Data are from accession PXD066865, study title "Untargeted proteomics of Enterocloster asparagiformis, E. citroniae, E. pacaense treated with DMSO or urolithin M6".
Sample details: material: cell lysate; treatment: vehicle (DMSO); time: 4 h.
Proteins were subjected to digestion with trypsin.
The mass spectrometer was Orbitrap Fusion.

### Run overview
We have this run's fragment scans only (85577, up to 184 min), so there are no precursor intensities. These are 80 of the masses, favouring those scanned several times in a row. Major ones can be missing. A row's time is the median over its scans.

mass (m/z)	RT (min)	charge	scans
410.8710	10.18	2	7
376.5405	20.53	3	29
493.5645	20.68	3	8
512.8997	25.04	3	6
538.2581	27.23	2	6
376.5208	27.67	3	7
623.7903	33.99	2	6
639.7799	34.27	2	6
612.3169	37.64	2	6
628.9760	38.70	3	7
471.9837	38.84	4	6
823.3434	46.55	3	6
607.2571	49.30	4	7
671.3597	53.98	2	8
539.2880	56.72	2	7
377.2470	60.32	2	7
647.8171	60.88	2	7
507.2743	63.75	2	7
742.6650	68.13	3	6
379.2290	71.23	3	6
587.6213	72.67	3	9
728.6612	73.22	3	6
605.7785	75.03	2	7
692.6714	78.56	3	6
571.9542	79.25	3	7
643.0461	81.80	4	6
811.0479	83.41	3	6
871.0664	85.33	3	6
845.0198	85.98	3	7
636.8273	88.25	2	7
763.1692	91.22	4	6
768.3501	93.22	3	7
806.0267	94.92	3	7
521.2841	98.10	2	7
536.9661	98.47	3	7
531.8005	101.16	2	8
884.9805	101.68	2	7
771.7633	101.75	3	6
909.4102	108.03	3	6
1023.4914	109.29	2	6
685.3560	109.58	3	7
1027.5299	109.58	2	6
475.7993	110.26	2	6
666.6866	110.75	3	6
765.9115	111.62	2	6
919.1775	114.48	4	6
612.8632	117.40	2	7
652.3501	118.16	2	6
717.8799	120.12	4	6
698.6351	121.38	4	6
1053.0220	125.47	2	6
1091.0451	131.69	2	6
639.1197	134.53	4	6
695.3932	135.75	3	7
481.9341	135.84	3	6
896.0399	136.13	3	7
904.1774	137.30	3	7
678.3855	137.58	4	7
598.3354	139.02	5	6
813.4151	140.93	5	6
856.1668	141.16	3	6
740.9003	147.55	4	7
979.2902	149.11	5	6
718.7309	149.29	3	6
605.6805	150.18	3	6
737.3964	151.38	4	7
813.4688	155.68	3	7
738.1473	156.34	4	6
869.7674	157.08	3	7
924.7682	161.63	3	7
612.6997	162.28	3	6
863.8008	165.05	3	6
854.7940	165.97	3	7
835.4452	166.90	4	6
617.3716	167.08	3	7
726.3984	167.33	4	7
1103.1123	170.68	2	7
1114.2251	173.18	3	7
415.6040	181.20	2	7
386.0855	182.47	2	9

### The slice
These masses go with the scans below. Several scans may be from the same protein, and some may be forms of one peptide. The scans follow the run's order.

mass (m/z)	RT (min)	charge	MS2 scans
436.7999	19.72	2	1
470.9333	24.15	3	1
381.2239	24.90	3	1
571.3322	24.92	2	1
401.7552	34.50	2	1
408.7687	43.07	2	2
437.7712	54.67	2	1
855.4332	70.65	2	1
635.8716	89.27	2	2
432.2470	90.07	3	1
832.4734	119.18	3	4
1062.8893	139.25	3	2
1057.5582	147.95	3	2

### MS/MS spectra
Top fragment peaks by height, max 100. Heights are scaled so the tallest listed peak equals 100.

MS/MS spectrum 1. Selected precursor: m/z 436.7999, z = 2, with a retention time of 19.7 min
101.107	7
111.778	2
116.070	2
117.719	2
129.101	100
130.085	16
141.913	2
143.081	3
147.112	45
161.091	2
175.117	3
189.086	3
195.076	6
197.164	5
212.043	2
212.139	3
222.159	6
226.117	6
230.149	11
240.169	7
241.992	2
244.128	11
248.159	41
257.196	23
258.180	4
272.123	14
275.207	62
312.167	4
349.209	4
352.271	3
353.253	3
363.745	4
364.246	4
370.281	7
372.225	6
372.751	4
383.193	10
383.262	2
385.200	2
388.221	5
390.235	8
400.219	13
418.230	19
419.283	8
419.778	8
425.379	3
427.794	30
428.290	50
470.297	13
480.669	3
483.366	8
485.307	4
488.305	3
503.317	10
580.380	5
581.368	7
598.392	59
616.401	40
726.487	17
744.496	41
Suggested sequence: none found

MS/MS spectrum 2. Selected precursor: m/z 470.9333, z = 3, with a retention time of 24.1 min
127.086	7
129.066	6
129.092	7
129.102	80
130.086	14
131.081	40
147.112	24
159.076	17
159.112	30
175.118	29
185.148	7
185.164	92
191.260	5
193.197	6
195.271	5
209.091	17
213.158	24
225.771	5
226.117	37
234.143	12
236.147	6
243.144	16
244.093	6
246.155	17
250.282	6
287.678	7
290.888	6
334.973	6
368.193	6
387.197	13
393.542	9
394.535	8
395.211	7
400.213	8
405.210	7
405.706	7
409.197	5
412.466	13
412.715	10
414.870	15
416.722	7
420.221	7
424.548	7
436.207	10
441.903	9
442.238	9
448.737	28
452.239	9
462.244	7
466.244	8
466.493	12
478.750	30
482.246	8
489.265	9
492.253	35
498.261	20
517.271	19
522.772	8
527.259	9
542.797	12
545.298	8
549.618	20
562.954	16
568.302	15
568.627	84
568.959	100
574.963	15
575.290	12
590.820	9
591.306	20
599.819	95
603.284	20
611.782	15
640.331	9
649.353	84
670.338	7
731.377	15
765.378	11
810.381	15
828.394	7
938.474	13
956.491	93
Suggested sequence: LVNKPQKGHFDK
Estimated probability: 99%
Other contenders: nothing close
Peak annotations: 129.102 -> y1-H2O, 130.086 -> y1-NH3, 147.112 -> y1, 185.164 -> a2, 213.158 -> b2, 400.213 -> y10(3+), 478.750 -> y8(2+), 542.797 -> y9(2+), 590.820 -> y10-H2O(2+), 591.306 -> y10-NH3(2+), 599.819 -> y10(2+), 603.284 -> y5, 649.353 -> y11(2+), 731.377 -> y6, 938.474 -> y8-H2O, 956.491 -> y8

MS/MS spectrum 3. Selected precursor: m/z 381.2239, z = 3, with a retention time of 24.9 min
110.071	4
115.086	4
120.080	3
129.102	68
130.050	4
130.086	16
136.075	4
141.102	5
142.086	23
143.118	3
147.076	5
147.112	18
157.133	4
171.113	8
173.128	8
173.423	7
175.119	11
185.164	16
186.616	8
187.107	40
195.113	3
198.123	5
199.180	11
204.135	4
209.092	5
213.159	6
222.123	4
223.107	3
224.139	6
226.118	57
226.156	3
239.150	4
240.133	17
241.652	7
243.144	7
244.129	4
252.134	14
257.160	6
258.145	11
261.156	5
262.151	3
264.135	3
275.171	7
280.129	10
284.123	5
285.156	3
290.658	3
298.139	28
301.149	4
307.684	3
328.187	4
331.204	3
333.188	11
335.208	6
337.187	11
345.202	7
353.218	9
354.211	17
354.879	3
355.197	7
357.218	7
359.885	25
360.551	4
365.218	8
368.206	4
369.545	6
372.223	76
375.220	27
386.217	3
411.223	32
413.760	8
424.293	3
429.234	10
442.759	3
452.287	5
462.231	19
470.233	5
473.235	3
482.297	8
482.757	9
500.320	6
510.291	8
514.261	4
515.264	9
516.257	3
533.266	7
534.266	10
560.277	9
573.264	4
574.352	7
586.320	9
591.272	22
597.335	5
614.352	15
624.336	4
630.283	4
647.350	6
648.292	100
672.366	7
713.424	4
Suggested sequence: EK[Carboxymethyl]LVNKPQK
Estimated probability: 75%
Other contenders: something unlisted, 25%
Peak annotations: 129.102 -> y1-H2O, 130.086 -> y1-NH3, 147.112 -> y1, 186.616 -> y3(2+), 257.160 -> y2-H2O, 258.145 -> y2-NH3, 275.171 -> y2, 298.139 -> b2-H2O, 307.684 -> y5(2+), 354.211 -> y3-H2O, 355.197 -> y3-NH3, 357.218 -> y6(2+), 372.223 -> y3, 375.220 -> precursor-H2O(3+), 411.223 -> b3-H2O, 413.760 -> y7(2+), 429.234 -> b3, 500.320 -> y4, 510.291 -> b4-H2O, 597.335 -> y5-NH3, 624.336 -> b5-H2O, 713.424 -> y6

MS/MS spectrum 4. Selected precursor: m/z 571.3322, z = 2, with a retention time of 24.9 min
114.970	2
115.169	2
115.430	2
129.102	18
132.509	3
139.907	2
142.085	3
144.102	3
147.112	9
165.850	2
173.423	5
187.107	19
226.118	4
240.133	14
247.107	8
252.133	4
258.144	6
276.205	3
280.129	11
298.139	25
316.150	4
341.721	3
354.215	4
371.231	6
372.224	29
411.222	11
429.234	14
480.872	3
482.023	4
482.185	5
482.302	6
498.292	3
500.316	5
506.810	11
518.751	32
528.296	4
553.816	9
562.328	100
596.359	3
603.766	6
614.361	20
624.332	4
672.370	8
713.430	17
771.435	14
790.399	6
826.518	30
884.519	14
Suggested sequence: EK[Carboxymethyl]LVNKPQK
Estimated probability: 75%
Other contenders: something unlisted, 25%
Peak annotations: 129.102 -> y1-H2O, 147.112 -> y1, 226.118 -> int(PQ), 258.144 -> y2-NH3, 298.139 -> b2-H2O, 316.150 -> b2, 354.215 -> y3-H2O, 372.224 -> y3, 411.222 -> b3-H2O, 429.234 -> b3, 498.292 -> y8-NH3(2+), 500.316 -> y4, 506.810 -> y8(2+), 562.328 -> precursor-H2O(2+), 614.361 -> y5, 624.332 -> b5-H2O, 713.430 -> y6, 826.518 -> y7

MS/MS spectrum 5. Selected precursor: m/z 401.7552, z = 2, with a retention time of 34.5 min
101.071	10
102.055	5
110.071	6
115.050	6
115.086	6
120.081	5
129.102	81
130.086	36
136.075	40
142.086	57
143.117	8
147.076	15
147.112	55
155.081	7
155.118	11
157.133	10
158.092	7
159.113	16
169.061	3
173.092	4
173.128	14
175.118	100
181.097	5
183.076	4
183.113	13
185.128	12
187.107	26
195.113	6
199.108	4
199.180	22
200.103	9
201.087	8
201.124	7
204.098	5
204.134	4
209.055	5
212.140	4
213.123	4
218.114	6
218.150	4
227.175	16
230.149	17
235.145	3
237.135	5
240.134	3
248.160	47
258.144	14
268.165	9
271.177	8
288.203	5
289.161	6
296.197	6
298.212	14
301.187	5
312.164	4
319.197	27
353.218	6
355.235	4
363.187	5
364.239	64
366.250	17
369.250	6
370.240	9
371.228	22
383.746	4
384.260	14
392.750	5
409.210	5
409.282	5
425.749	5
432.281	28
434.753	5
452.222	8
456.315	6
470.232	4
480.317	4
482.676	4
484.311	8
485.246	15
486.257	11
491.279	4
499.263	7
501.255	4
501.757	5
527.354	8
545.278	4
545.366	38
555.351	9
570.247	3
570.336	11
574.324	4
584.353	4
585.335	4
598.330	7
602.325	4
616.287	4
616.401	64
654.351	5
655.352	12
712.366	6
Suggested sequence: K[Carboxymethyl]AILATK
Estimated probability: 75%
Other contenders: something unlisted, 25%
Peak annotations: 129.102 -> y1-H2O, 130.086 -> y1-NH3, 147.112 -> y1, 159.113 -> a1, 230.149 -> a2, 240.134 -> b2-H2O, 248.160 -> y2, 258.144 -> b2, 298.212 -> int(AIL), 301.187 -> y3-H2O, 319.197 -> y3, 353.218 -> b3-H2O, 369.250 -> int(AILA), 371.228 -> b3, 392.750 -> precursor-H2O(2+), 432.281 -> y4, 456.315 -> a4, 484.311 -> b4, 527.354 -> y5-H2O, 545.366 -> y5, 555.351 -> b5, 616.401 -> y6

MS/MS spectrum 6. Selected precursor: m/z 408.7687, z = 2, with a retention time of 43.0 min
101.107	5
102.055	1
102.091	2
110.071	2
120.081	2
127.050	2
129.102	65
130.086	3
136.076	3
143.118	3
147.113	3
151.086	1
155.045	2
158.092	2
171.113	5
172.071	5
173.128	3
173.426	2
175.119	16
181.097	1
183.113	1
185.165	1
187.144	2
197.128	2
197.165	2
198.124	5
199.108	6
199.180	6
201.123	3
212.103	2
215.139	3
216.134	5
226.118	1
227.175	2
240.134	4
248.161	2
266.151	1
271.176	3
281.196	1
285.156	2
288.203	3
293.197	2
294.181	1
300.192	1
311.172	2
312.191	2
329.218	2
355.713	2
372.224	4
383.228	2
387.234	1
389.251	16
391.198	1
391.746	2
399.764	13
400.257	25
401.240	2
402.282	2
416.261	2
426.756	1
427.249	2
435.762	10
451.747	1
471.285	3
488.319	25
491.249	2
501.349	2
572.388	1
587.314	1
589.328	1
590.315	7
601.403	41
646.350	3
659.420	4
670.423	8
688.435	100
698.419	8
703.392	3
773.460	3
Suggested sequence: KSLVTIR
Estimated probability: 99%
Other contenders: nothing close
Peak annotations: 101.107 -> a1, 158.092 -> y1-NH3, 173.128 -> int(SL-CO), 175.119 -> y1, 183.113 -> int(SL-H2O), 187.144 -> int(TI-CO), 197.128 -> int(TI-H2O), 198.124 -> b2-H2O, 199.108 -> b2-NH3, 201.123 -> int(SL), 215.139 -> int(TI), 216.134 -> b2, 271.176 -> y2-NH3, 288.203 -> y2, 300.192 -> int(SLV), 312.191 -> b3-NH3, 329.218 -> b3, 372.224 -> y3-NH3, 389.251 -> y3, 399.764 -> precursor-H2O(2+), 400.257 -> precursor-NH3(2+), 401.240 -> int(SLVT), 488.319 -> y4, 601.403 -> y5, 670.423 -> y6-H2O, 688.435 -> y6

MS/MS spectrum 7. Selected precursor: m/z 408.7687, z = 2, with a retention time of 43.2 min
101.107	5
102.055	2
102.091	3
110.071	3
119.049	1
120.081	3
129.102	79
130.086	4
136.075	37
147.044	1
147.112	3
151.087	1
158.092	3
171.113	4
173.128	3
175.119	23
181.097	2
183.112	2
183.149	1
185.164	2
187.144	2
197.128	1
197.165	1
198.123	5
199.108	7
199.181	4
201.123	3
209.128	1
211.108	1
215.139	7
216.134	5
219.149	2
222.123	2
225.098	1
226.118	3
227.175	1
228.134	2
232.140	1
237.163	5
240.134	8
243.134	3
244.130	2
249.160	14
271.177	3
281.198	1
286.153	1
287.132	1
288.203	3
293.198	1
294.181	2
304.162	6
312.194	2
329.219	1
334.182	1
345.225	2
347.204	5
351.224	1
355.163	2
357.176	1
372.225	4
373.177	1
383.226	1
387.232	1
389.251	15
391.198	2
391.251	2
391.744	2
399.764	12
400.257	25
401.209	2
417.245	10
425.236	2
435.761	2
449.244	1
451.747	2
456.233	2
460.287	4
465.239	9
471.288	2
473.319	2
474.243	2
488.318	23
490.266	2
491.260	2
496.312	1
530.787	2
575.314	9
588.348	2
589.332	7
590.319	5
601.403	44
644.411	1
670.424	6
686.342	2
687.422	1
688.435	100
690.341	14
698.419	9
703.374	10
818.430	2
The same precursor as scan 6 and at about the same time. The peaks in common include scan 6's b2, b3, y1, y2, y3, y4, y5 and y6.
Suggested sequence: KSLVTIR
Estimated probability: 99%
Other contenders: nothing close
Peak annotations: 101.107 -> a1, 158.092 -> y1-NH3, 173.128 -> int(SL-CO), 175.119 -> y1, 183.112 -> int(SL-H2O), 187.144 -> int(TI-CO), 197.128 -> int(TI-H2O), 198.123 -> b2-H2O, 199.108 -> b2-NH3, 201.123 -> int(SL), 215.139 -> int(TI), 216.134 -> b2, 271.177 -> y2-NH3, 288.203 -> y2, 312.194 -> b3-NH3, 329.219 -> b3, 372.225 -> y3-NH3, 389.251 -> y3, 399.764 -> precursor-H2O(2+), 400.257 -> precursor-NH3(2+), 471.288 -> y4-NH3, 488.318 -> y4, 601.403 -> y5, 670.424 -> y6-H2O, 688.435 -> y6

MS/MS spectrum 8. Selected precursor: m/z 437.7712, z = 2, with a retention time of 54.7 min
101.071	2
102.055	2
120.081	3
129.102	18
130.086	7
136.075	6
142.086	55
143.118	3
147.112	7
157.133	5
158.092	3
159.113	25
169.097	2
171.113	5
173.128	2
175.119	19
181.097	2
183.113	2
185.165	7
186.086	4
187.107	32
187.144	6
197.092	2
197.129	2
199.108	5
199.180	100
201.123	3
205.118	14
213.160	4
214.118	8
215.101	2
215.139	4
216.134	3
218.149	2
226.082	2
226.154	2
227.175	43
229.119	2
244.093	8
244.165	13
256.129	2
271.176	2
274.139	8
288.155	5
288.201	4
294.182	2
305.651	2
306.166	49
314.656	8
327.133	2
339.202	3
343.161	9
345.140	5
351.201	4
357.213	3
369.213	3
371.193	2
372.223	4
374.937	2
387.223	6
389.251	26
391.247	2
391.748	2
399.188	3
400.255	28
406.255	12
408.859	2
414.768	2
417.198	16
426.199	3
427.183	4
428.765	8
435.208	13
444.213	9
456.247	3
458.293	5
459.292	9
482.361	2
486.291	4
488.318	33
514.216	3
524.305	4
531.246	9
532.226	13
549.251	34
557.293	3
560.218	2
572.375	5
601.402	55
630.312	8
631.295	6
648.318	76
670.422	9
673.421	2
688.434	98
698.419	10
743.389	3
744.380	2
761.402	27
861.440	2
Compared with scan 6, the neutral mass is about 58.00 Da heavier. The peaks in common include that scan's y1, y2, y3, y4, y5 and y6. Shifted by that mass: scan 6's b2 to 274.139, b3 to 387.223.
Suggested sequence: K[Carboxymethyl]SLVTIR
Estimated probability: 75%
Other contenders: something unlisted, 25%
Peak annotations: 158.092 -> y1-NH3, 159.113 -> a1, 175.119 -> y1, 256.129 -> b2-H2O, 271.176 -> y2-NH3, 274.139 -> b2, 288.201 -> y2, 369.213 -> b3-H2O, 372.223 -> y3-NH3, 387.223 -> b3, 389.251 -> y3, 428.765 -> precursor-H2O(2+), 458.293 -> a4, 486.291 -> b4, 488.318 -> y4, 601.402 -> y5, 670.422 -> y6-H2O, 688.434 -> y6

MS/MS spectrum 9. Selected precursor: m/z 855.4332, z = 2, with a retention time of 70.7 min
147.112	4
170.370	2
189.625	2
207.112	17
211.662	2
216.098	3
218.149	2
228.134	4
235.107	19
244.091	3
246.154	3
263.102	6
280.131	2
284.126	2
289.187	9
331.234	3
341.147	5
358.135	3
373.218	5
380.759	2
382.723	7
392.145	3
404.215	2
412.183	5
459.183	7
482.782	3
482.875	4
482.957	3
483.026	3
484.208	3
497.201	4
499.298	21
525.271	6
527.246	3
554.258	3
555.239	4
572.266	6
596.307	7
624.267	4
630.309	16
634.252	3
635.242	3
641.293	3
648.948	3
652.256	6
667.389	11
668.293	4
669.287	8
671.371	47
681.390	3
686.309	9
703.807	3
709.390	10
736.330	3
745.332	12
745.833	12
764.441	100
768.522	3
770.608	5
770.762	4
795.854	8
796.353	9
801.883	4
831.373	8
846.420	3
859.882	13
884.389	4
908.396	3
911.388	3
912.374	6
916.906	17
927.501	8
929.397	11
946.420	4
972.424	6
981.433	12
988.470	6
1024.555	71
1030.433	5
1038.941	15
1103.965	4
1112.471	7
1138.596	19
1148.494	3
Suggested sequence: LNTNENPYPPAPGVAR
Estimated probability: 99%
Other contenders: nothing close
Peak annotations: 216.098 -> int(NT), 228.134 -> b2, 244.091 -> int(NE), 246.154 -> y2, 341.147 -> int(ENP), 358.135 -> int(NEN), 382.723 -> y8(2+), 459.183 -> int(NTNE), 499.298 -> y5, 554.258 -> b5-H2O, 555.239 -> b5-NH3, 572.266 -> b5, 667.389 -> y7, 668.293 -> b6-H2O, 669.287 -> b6-NH3, 686.309 -> b6, 764.441 -> y8, 846.420 -> precursor-H2O(2+), 927.501 -> y9, 929.397 -> b8-NH3, 946.420 -> b8, 1024.555 -> y10, 1138.596 -> y11

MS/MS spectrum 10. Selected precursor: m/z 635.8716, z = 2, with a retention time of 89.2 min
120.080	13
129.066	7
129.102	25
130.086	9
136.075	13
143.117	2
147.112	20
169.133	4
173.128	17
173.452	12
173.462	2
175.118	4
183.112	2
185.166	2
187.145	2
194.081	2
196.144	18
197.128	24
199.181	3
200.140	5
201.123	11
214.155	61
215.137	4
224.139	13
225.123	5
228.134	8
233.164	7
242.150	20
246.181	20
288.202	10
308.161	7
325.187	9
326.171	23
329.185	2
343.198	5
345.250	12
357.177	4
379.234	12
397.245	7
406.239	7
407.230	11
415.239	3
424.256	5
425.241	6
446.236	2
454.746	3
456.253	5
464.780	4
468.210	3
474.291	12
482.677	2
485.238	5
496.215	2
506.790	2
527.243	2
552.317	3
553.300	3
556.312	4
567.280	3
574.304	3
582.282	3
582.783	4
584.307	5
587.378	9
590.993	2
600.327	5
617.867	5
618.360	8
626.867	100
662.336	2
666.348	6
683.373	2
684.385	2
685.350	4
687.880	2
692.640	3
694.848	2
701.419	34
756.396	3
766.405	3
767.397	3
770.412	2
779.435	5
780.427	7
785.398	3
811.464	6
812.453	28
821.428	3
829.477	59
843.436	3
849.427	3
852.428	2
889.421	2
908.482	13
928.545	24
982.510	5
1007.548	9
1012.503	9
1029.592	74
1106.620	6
Suggested sequence: QITVQNLEVVK
Estimated probability: 99%
Other contenders: nothing close
Peak annotations: 129.102 -> y1-H2O, 130.086 -> y1-NH3, 147.112 -> y1, 173.128 -> int(TV-CO), 183.112 -> int(TV-H2O), 187.145 -> int(IT-CO), 197.128 -> int(IT-H2O), 200.140 -> int(VQ-CO), 201.123 -> int(TV), 214.155 -> a2, 215.137 -> int(IT), 224.139 -> b2-H2O, 225.123 -> b2-NH3, 228.134 -> int(VQ), 242.150 -> b2, 246.181 -> y2, 325.187 -> b3-H2O, 326.171 -> b3-NH3, 329.185 -> int(TVQ), 343.198 -> b3, 345.250 -> y3, 357.177 -> int(NLE), 406.239 -> y7-H2O(2+), 415.239 -> y7(2+), 424.256 -> b4-H2O, 425.241 -> b4-NH3, 464.780 -> y8(2+), 474.291 -> y4, 485.238 -> int(QNLE), 506.790 -> y9-NH3(2+), 552.317 -> b5-H2O, 553.300 -> b5-NH3, 587.378 -> y5, 626.867 -> precursor-H2O(2+), 684.385 -> y6-NH3, 701.419 -> y6, 779.435 -> b7-H2O, 780.427 -> b7-NH3, 811.464 -> y7-H2O, 812.453 -> y7-NH3, 829.477 -> y7, 908.482 -> b8-H2O, 928.545 -> y8, 1007.548 -> b9-H2O, 1029.592 -> y9, 1106.620 -> b10-H2O

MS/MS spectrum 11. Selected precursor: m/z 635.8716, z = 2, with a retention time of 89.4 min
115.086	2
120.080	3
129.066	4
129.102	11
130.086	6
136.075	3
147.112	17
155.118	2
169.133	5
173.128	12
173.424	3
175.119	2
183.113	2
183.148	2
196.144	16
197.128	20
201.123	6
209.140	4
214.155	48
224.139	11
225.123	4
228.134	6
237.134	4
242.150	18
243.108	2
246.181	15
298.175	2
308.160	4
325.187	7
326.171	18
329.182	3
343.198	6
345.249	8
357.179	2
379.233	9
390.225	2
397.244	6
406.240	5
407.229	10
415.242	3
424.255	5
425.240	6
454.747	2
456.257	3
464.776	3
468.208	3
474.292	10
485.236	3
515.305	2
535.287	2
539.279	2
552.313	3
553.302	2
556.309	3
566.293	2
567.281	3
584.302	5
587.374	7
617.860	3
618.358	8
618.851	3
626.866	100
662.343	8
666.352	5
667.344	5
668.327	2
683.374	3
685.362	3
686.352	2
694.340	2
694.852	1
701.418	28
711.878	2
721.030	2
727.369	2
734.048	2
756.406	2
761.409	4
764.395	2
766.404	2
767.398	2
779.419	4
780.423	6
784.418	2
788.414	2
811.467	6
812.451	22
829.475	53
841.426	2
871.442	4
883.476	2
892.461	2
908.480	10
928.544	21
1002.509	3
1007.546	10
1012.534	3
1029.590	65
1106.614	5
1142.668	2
The same precursor as scan 10 and at about the same time. Recurring here: that scan's y4, y5, y6, y7, y7(2+), y8, y8(2+) and y9.
Suggested sequence: QITVQNLEVVK
Estimated probability: 99%
Other contenders: nothing close
Peak annotations: 129.102 -> y1-H2O, 130.086 -> y1-NH3, 147.112 -> y1, 173.128 -> int(TV-CO), 183.113 -> int(TV-H2O), 201.123 -> int(TV), 214.155 -> a2, 224.139 -> b2-H2O, 225.123 -> b2-NH3, 228.134 -> int(VQ), 242.150 -> b2, 243.108 -> int(QN), 246.181 -> y2, 325.187 -> b3-H2O, 326.171 -> b3-NH3, 329.182 -> int(TVQ), 343.198 -> b3, 345.249 -> y3, 357.179 -> int(NLE), 406.240 -> y7-H2O(2+), 415.242 -> y7(2+), 424.255 -> b4-H2O, 425.240 -> b4-NH3, 464.776 -> y8(2+), 474.292 -> y4, 485.236 -> int(QNLE), 515.305 -> y9(2+), 552.313 -> b5-H2O, 553.302 -> b5-NH3, 587.374 -> y5, 626.866 -> precursor-H2O(2+), 666.352 -> b6-H2O, 667.344 -> b6-NH3, 701.418 -> y6, 780.423 -> b7-NH3, 811.467 -> y7-H2O, 812.451 -> y7-NH3, 829.475 -> y7, 908.480 -> b8-H2O, 928.544 -> y8, 1007.546 -> b9-H2O, 1029.590 -> y9, 1106.614 -> b10-H2O, 1142.668 -> y10

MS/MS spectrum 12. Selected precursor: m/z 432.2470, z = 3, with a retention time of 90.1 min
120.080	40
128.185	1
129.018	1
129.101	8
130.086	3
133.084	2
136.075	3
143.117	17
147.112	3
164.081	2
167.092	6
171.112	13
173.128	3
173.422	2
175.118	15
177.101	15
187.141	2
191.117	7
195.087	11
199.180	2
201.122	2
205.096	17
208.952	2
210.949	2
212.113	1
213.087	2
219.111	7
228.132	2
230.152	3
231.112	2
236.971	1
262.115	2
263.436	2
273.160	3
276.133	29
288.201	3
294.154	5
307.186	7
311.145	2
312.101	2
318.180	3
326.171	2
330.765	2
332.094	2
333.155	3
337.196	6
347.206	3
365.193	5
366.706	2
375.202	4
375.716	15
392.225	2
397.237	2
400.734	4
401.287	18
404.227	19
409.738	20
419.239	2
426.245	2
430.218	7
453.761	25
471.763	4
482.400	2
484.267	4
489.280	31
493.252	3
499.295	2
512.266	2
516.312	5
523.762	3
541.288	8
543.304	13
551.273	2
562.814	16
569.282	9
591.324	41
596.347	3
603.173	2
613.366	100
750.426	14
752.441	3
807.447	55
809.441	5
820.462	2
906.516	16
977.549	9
Suggested sequence: IGFAVGHPDLIR
Estimated probability: 99%
Other contenders: nothing close
Peak annotations: 120.080 -> F immonium, 143.117 -> a2, 167.092 -> int(GH-CO), 171.112 -> b2, 175.118 -> y1, 177.101 -> int(GF-CO), 191.117 -> int(FA-CO), 195.087 -> int(GH), 205.096 -> int(GF), 213.087 -> int(PD), 219.111 -> int(FA), 228.132 -> int(AVG), 276.133 -> int(GFA), 288.201 -> y2, 294.154 -> int(VGH), 307.186 -> y5(2+), 318.180 -> b3, 326.171 -> int(PDL), 365.193 -> int(AVGH), 366.706 -> y6-H2O(2+), 375.202 -> int(GFAV), 375.716 -> y6(2+), 401.287 -> y3, 404.227 -> y7(2+), 426.245 -> precursor-H2O(3+), 453.761 -> y8(2+), 489.280 -> y9(2+), 516.312 -> y4, 562.814 -> y10(2+), 591.324 -> y11(2+), 596.347 -> y5-NH3, 613.366 -> y5, 750.426 -> y6, 807.447 -> y7, 906.516 -> y8, 977.549 -> y9

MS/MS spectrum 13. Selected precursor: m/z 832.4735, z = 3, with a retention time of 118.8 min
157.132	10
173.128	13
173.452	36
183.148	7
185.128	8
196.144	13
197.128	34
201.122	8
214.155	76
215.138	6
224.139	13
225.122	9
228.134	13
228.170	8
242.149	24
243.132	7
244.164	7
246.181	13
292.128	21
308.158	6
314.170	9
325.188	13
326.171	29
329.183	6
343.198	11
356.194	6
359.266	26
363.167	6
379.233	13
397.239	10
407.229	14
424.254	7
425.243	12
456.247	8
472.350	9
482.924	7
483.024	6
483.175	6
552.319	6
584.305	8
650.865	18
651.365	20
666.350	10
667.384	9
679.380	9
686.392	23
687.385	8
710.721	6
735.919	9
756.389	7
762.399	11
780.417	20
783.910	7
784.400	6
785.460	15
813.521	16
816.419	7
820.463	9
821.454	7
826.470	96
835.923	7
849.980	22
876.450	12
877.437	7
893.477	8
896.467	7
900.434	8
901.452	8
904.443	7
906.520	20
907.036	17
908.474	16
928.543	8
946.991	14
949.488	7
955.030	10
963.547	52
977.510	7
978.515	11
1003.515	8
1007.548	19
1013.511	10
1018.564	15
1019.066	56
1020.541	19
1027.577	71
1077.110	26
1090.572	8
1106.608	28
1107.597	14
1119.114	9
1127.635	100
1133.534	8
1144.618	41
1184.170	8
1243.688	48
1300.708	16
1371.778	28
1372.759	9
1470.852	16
Compared with scan 10, this peptide measures about 1224.67 Da heavier. The peaks in common include that scan's b2, b3 and y2. Moved by the same mass, divided by the ion's charge: that scan's y1 to 1371.778 (y12 here), y7(2+) to 1027.577 (y18(2+) here), y8(2+) to 1077.110 (y19(2+) here).
Suggested sequence: QITVQNLEVVKVDTDNNLILVK
Estimated probability: 99%
Other contenders: nothing close
Peak annotations: 173.128 -> int(TV-CO), 197.128 -> int(IT-H2O), 201.122 -> int(TV), 214.155 -> a2, 215.138 -> int(IT), 224.139 -> b2-H2O, 225.122 -> b2-NH3, 228.134 -> int(VQ), 228.170 -> y2-H2O, 242.149 -> b2, 243.132 -> int(LE), 246.181 -> y2, 325.188 -> b3-H2O, 326.171 -> b3-NH3, 329.183 -> int(TVQ), 343.198 -> b3, 356.194 -> int(QNL), 359.266 -> y3, 424.254 -> b4-H2O, 425.243 -> b4-NH3, 456.247 -> int(NLEV), 472.350 -> y4, 552.319 -> b5-H2O, 666.350 -> b6-H2O, 686.392 -> y12(2+), 735.919 -> y13(2+), 780.417 -> b7-NH3, 785.460 -> y14(2+), 813.521 -> y7, 826.470 -> precursor-H2O(3+), 849.980 -> y15(2+), 906.520 -> y16(2+), 908.474 -> b8-H2O, 928.543 -> y8, 946.991 -> b17-H2O(2+), 955.030 -> y17-NH3(2+), 963.547 -> y17(2+), 1007.548 -> b9-H2O, 1018.564 -> y18-H2O(2+), 1019.066 -> y18-NH3(2+), 1027.577 -> y18(2+), 1077.110 -> y19(2+), 1106.608 -> b10-H2O, 1107.597 -> b10-NH3, 1119.114 -> y20-NH3(2+), 1127.635 -> y20(2+), 1144.618 -> y10, 1184.170 -> y21(2+), 1243.688 -> y11, 1371.778 -> y12, 1470.852 -> y13

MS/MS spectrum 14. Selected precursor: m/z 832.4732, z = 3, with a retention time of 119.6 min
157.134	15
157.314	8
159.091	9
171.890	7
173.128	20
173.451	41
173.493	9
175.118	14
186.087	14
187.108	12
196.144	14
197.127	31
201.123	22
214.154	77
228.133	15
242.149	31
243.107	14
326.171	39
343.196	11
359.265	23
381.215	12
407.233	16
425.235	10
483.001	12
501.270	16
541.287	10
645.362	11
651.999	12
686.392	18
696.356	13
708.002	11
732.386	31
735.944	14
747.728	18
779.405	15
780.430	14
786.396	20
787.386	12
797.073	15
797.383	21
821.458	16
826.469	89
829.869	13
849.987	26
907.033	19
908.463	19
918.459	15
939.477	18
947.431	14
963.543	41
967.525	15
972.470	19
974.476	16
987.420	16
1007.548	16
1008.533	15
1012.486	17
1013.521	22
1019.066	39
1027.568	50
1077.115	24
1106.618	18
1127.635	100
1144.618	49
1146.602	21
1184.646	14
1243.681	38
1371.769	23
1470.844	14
Same precursor as scan 13. The peaks in common include that scan's y12, y12(2+), y13, y15(2+), y17(2+), y18(2+), y19(2+) and y20(2+).
Suggested sequence: QITVQNLEVVKVDTDNNLILVK
Estimated probability: 90%
Other contenders: nothing close
Peak annotations: 173.128 -> int(TV-CO), 201.123 -> int(TV), 214.154 -> a2, 228.133 -> int(VQ), 242.149 -> b2, 243.107 -> int(QN), 326.171 -> b3-NH3, 343.196 -> b3, 359.265 -> y3, 425.235 -> b4-NH3, 686.392 -> y12(2+), 780.430 -> b7-NH3, 826.469 -> precursor-H2O(3+), 849.987 -> y15(2+), 963.543 -> y17(2+), 1007.548 -> b9-H2O, 1008.533 -> b9-NH3, 1019.066 -> y18-NH3(2+), 1027.568 -> y18(2+), 1077.115 -> y19(2+), 1106.618 -> b10-H2O, 1127.635 -> y20(2+), 1144.618 -> y10, 1243.681 -> y11, 1371.769 -> y12, 1470.844 -> y13

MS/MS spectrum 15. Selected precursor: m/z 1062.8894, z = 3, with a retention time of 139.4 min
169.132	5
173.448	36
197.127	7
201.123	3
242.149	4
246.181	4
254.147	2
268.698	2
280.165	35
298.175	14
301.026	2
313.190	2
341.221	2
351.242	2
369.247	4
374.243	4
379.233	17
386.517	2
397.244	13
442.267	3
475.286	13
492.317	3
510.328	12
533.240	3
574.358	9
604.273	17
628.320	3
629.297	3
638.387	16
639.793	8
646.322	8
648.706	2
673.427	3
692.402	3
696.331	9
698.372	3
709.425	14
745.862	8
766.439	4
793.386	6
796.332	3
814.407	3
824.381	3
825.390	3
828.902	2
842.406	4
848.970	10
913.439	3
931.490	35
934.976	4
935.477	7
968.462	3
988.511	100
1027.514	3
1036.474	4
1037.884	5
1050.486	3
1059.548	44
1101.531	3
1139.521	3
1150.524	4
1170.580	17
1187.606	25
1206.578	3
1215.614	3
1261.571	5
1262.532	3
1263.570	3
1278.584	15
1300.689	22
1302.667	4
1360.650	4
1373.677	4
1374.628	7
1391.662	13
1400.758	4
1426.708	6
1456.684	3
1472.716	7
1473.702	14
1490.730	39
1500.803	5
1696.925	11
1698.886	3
Suggested sequence: VGM[+15.9949]TQIFNENGALVPVTVLQAGPC[+58.0055]VVTQVK
Estimated probability: 90%
Other contenders: nothing close
Peak annotations: 169.132 -> int(VP-CO), 197.127 -> int(VP), 201.123 -> int(VT), 242.149 -> int(QI), 246.181 -> y2, 280.165 -> int(PVT-H2O), 298.175 -> int(PVT), 341.221 -> int(VLQ), 374.243 -> y3, 397.244 -> int(VPVT), 442.267 -> int(TVLQ), 475.286 -> y4, 510.328 -> int(PVTVL), 533.240 -> b5, 574.358 -> y5, 629.297 -> b6-NH3, 638.387 -> int(PVTVLQ), 646.322 -> b6, 673.427 -> y6, 793.386 -> b7, 848.970 -> y16(2+), 931.490 -> y8, 988.511 -> y9, 1036.474 -> b9, 1059.548 -> y10, 1150.524 -> b10, 1170.580 -> y11-NH3, 1187.606 -> y11, 1278.584 -> b12, 1300.689 -> y12, 1374.628 -> b13-NH3, 1391.662 -> b13, 1472.716 -> b14-H2O, 1473.702 -> b14-NH3, 1490.730 -> b14, 1500.803 -> y14, 1696.925 -> y16

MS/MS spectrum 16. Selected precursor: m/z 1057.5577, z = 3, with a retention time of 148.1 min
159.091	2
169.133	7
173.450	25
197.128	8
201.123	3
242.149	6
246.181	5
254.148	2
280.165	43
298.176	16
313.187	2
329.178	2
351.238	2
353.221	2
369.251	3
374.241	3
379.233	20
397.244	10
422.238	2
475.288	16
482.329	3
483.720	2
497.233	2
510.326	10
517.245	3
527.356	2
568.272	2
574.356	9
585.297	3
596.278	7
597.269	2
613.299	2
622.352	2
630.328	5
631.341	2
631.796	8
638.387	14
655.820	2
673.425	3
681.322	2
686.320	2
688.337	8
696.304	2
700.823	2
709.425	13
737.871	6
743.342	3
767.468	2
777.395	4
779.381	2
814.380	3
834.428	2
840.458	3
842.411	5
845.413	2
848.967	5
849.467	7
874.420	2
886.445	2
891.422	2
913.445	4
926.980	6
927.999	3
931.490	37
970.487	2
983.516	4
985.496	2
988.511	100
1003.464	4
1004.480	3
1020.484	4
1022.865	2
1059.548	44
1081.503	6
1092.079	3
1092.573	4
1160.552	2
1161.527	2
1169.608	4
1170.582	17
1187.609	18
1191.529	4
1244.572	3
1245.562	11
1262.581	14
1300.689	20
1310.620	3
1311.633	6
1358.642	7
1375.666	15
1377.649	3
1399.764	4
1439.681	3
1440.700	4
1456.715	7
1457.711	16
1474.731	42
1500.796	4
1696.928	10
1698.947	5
Against scan 15, this peptide measures about 16.00 Da lighter. The peaks in common include scan 15's y8, y9, y10, y11, y12, y14, y16 and y16(2+). Moved by the same mass: that scan's b5 to 517.245, b6 to 630.328, b7 to 777.395, b9 to 1020.484, b12 to 1262.581.
Suggested sequence: VGMTQIFNENGALVPVTVLQAGPC[+58.0055]VVTQVK
Estimated probability: 90%
Other contenders: nothing close
Peak annotations: 169.133 -> int(VP-CO), 197.128 -> int(VP), 201.123 -> int(VT), 242.149 -> int(QI), 246.181 -> y2, 280.165 -> int(PVT-H2O), 298.176 -> int(PVT), 313.187 -> int(LQA), 374.241 -> y3, 397.244 -> int(VPVT), 475.288 -> y4, 510.326 -> int(PVTVL), 517.245 -> b5, 574.356 -> y5, 585.297 -> y11-H2O(2+), 613.299 -> b6-NH3, 630.328 -> b6, 638.387 -> int(PVTVLQ), 673.425 -> y6, 686.320 -> int(PC[+58.0055]VVTQ), 777.395 -> b7, 840.458 -> y16-NH3(2+), 848.967 -> y16(2+), 849.467 -> y16(2+) M+1, 874.420 -> b8-NH3, 931.490 -> y8, 988.511 -> y9, 1003.464 -> b9-NH3, 1020.484 -> b9, 1059.548 -> y10, 1169.608 -> y11-H2O, 1170.582 -> y11-NH3, 1187.609 -> y11, 1244.572 -> b12-H2O, 1245.562 -> b12-NH3, 1262.581 -> b12, 1300.689 -> y12, 1358.642 -> b13-NH3, 1375.666 -> b13, 1399.764 -> y13, 1456.715 -> b14-H2O, 1457.711 -> b14-NH3, 1474.731 -> b14, 1500.796 -> y14, 1696.928 -> y16

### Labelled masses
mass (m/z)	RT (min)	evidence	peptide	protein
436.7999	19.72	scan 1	not assigned	-
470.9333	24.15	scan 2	LVNKPQKGHFDK	a variant or close relative of rplC
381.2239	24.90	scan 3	EK[Carboxymethyl]LVNKPQK (uncertain)	a variant or close relative of rplC, if the peptide is right
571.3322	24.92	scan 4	EK[Carboxymethyl]LVNKPQK (uncertain)	a variant or close relative of rplC, if the peptide is right
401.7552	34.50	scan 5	K[Carboxymethyl]AILATK (uncertain)	rplC, if the peptide is right
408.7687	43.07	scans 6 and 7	KSLVTIR	a variant or close relative of rplC
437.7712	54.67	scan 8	K[Carboxymethyl]SLVTIR (uncertain)	a variant or close relative of rplC, if the peptide is right
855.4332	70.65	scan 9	LNTNENPYPPAPGVAR	histidinol-phosphate transaminase (C0D1R7)
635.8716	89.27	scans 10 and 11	QITVQNLEVVK	a variant or close relative of rplC
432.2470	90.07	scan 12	IGFAVGHPDLIR	histidinol-phosphate transaminase (C0D1R7)
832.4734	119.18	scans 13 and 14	QITVQNLEVVKVDTDNNLILVK	a variant or close relative of rplC
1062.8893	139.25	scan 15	VGM[+15.9949]TQIFNENGALVPVTVLQAGPC[+58.0055]VVTQVK	rplC
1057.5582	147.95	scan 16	VGMTQIFNENGALVPVTVLQAGPC[+58.0055]VVTQVK	rplC

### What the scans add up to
- Scans 2, 6, 7, 10, 11, 13, 14, 15 and 16: 5 peptides of Large ribosomal subunit protein uL3 (rplC, A0ABV1D9G7, Enterocloster hominis) or of its close relatives. Scans 3, 4, 5 and 8 may belong here too.
- Scans 9 and 12: 2 peptides of histidinol-phosphate transaminase (CLOSTASPAR_03206, C0D1R7, [Clostridium] asparagiforme). These scans cover residues 28-43 and 218-229 of its 353 residues.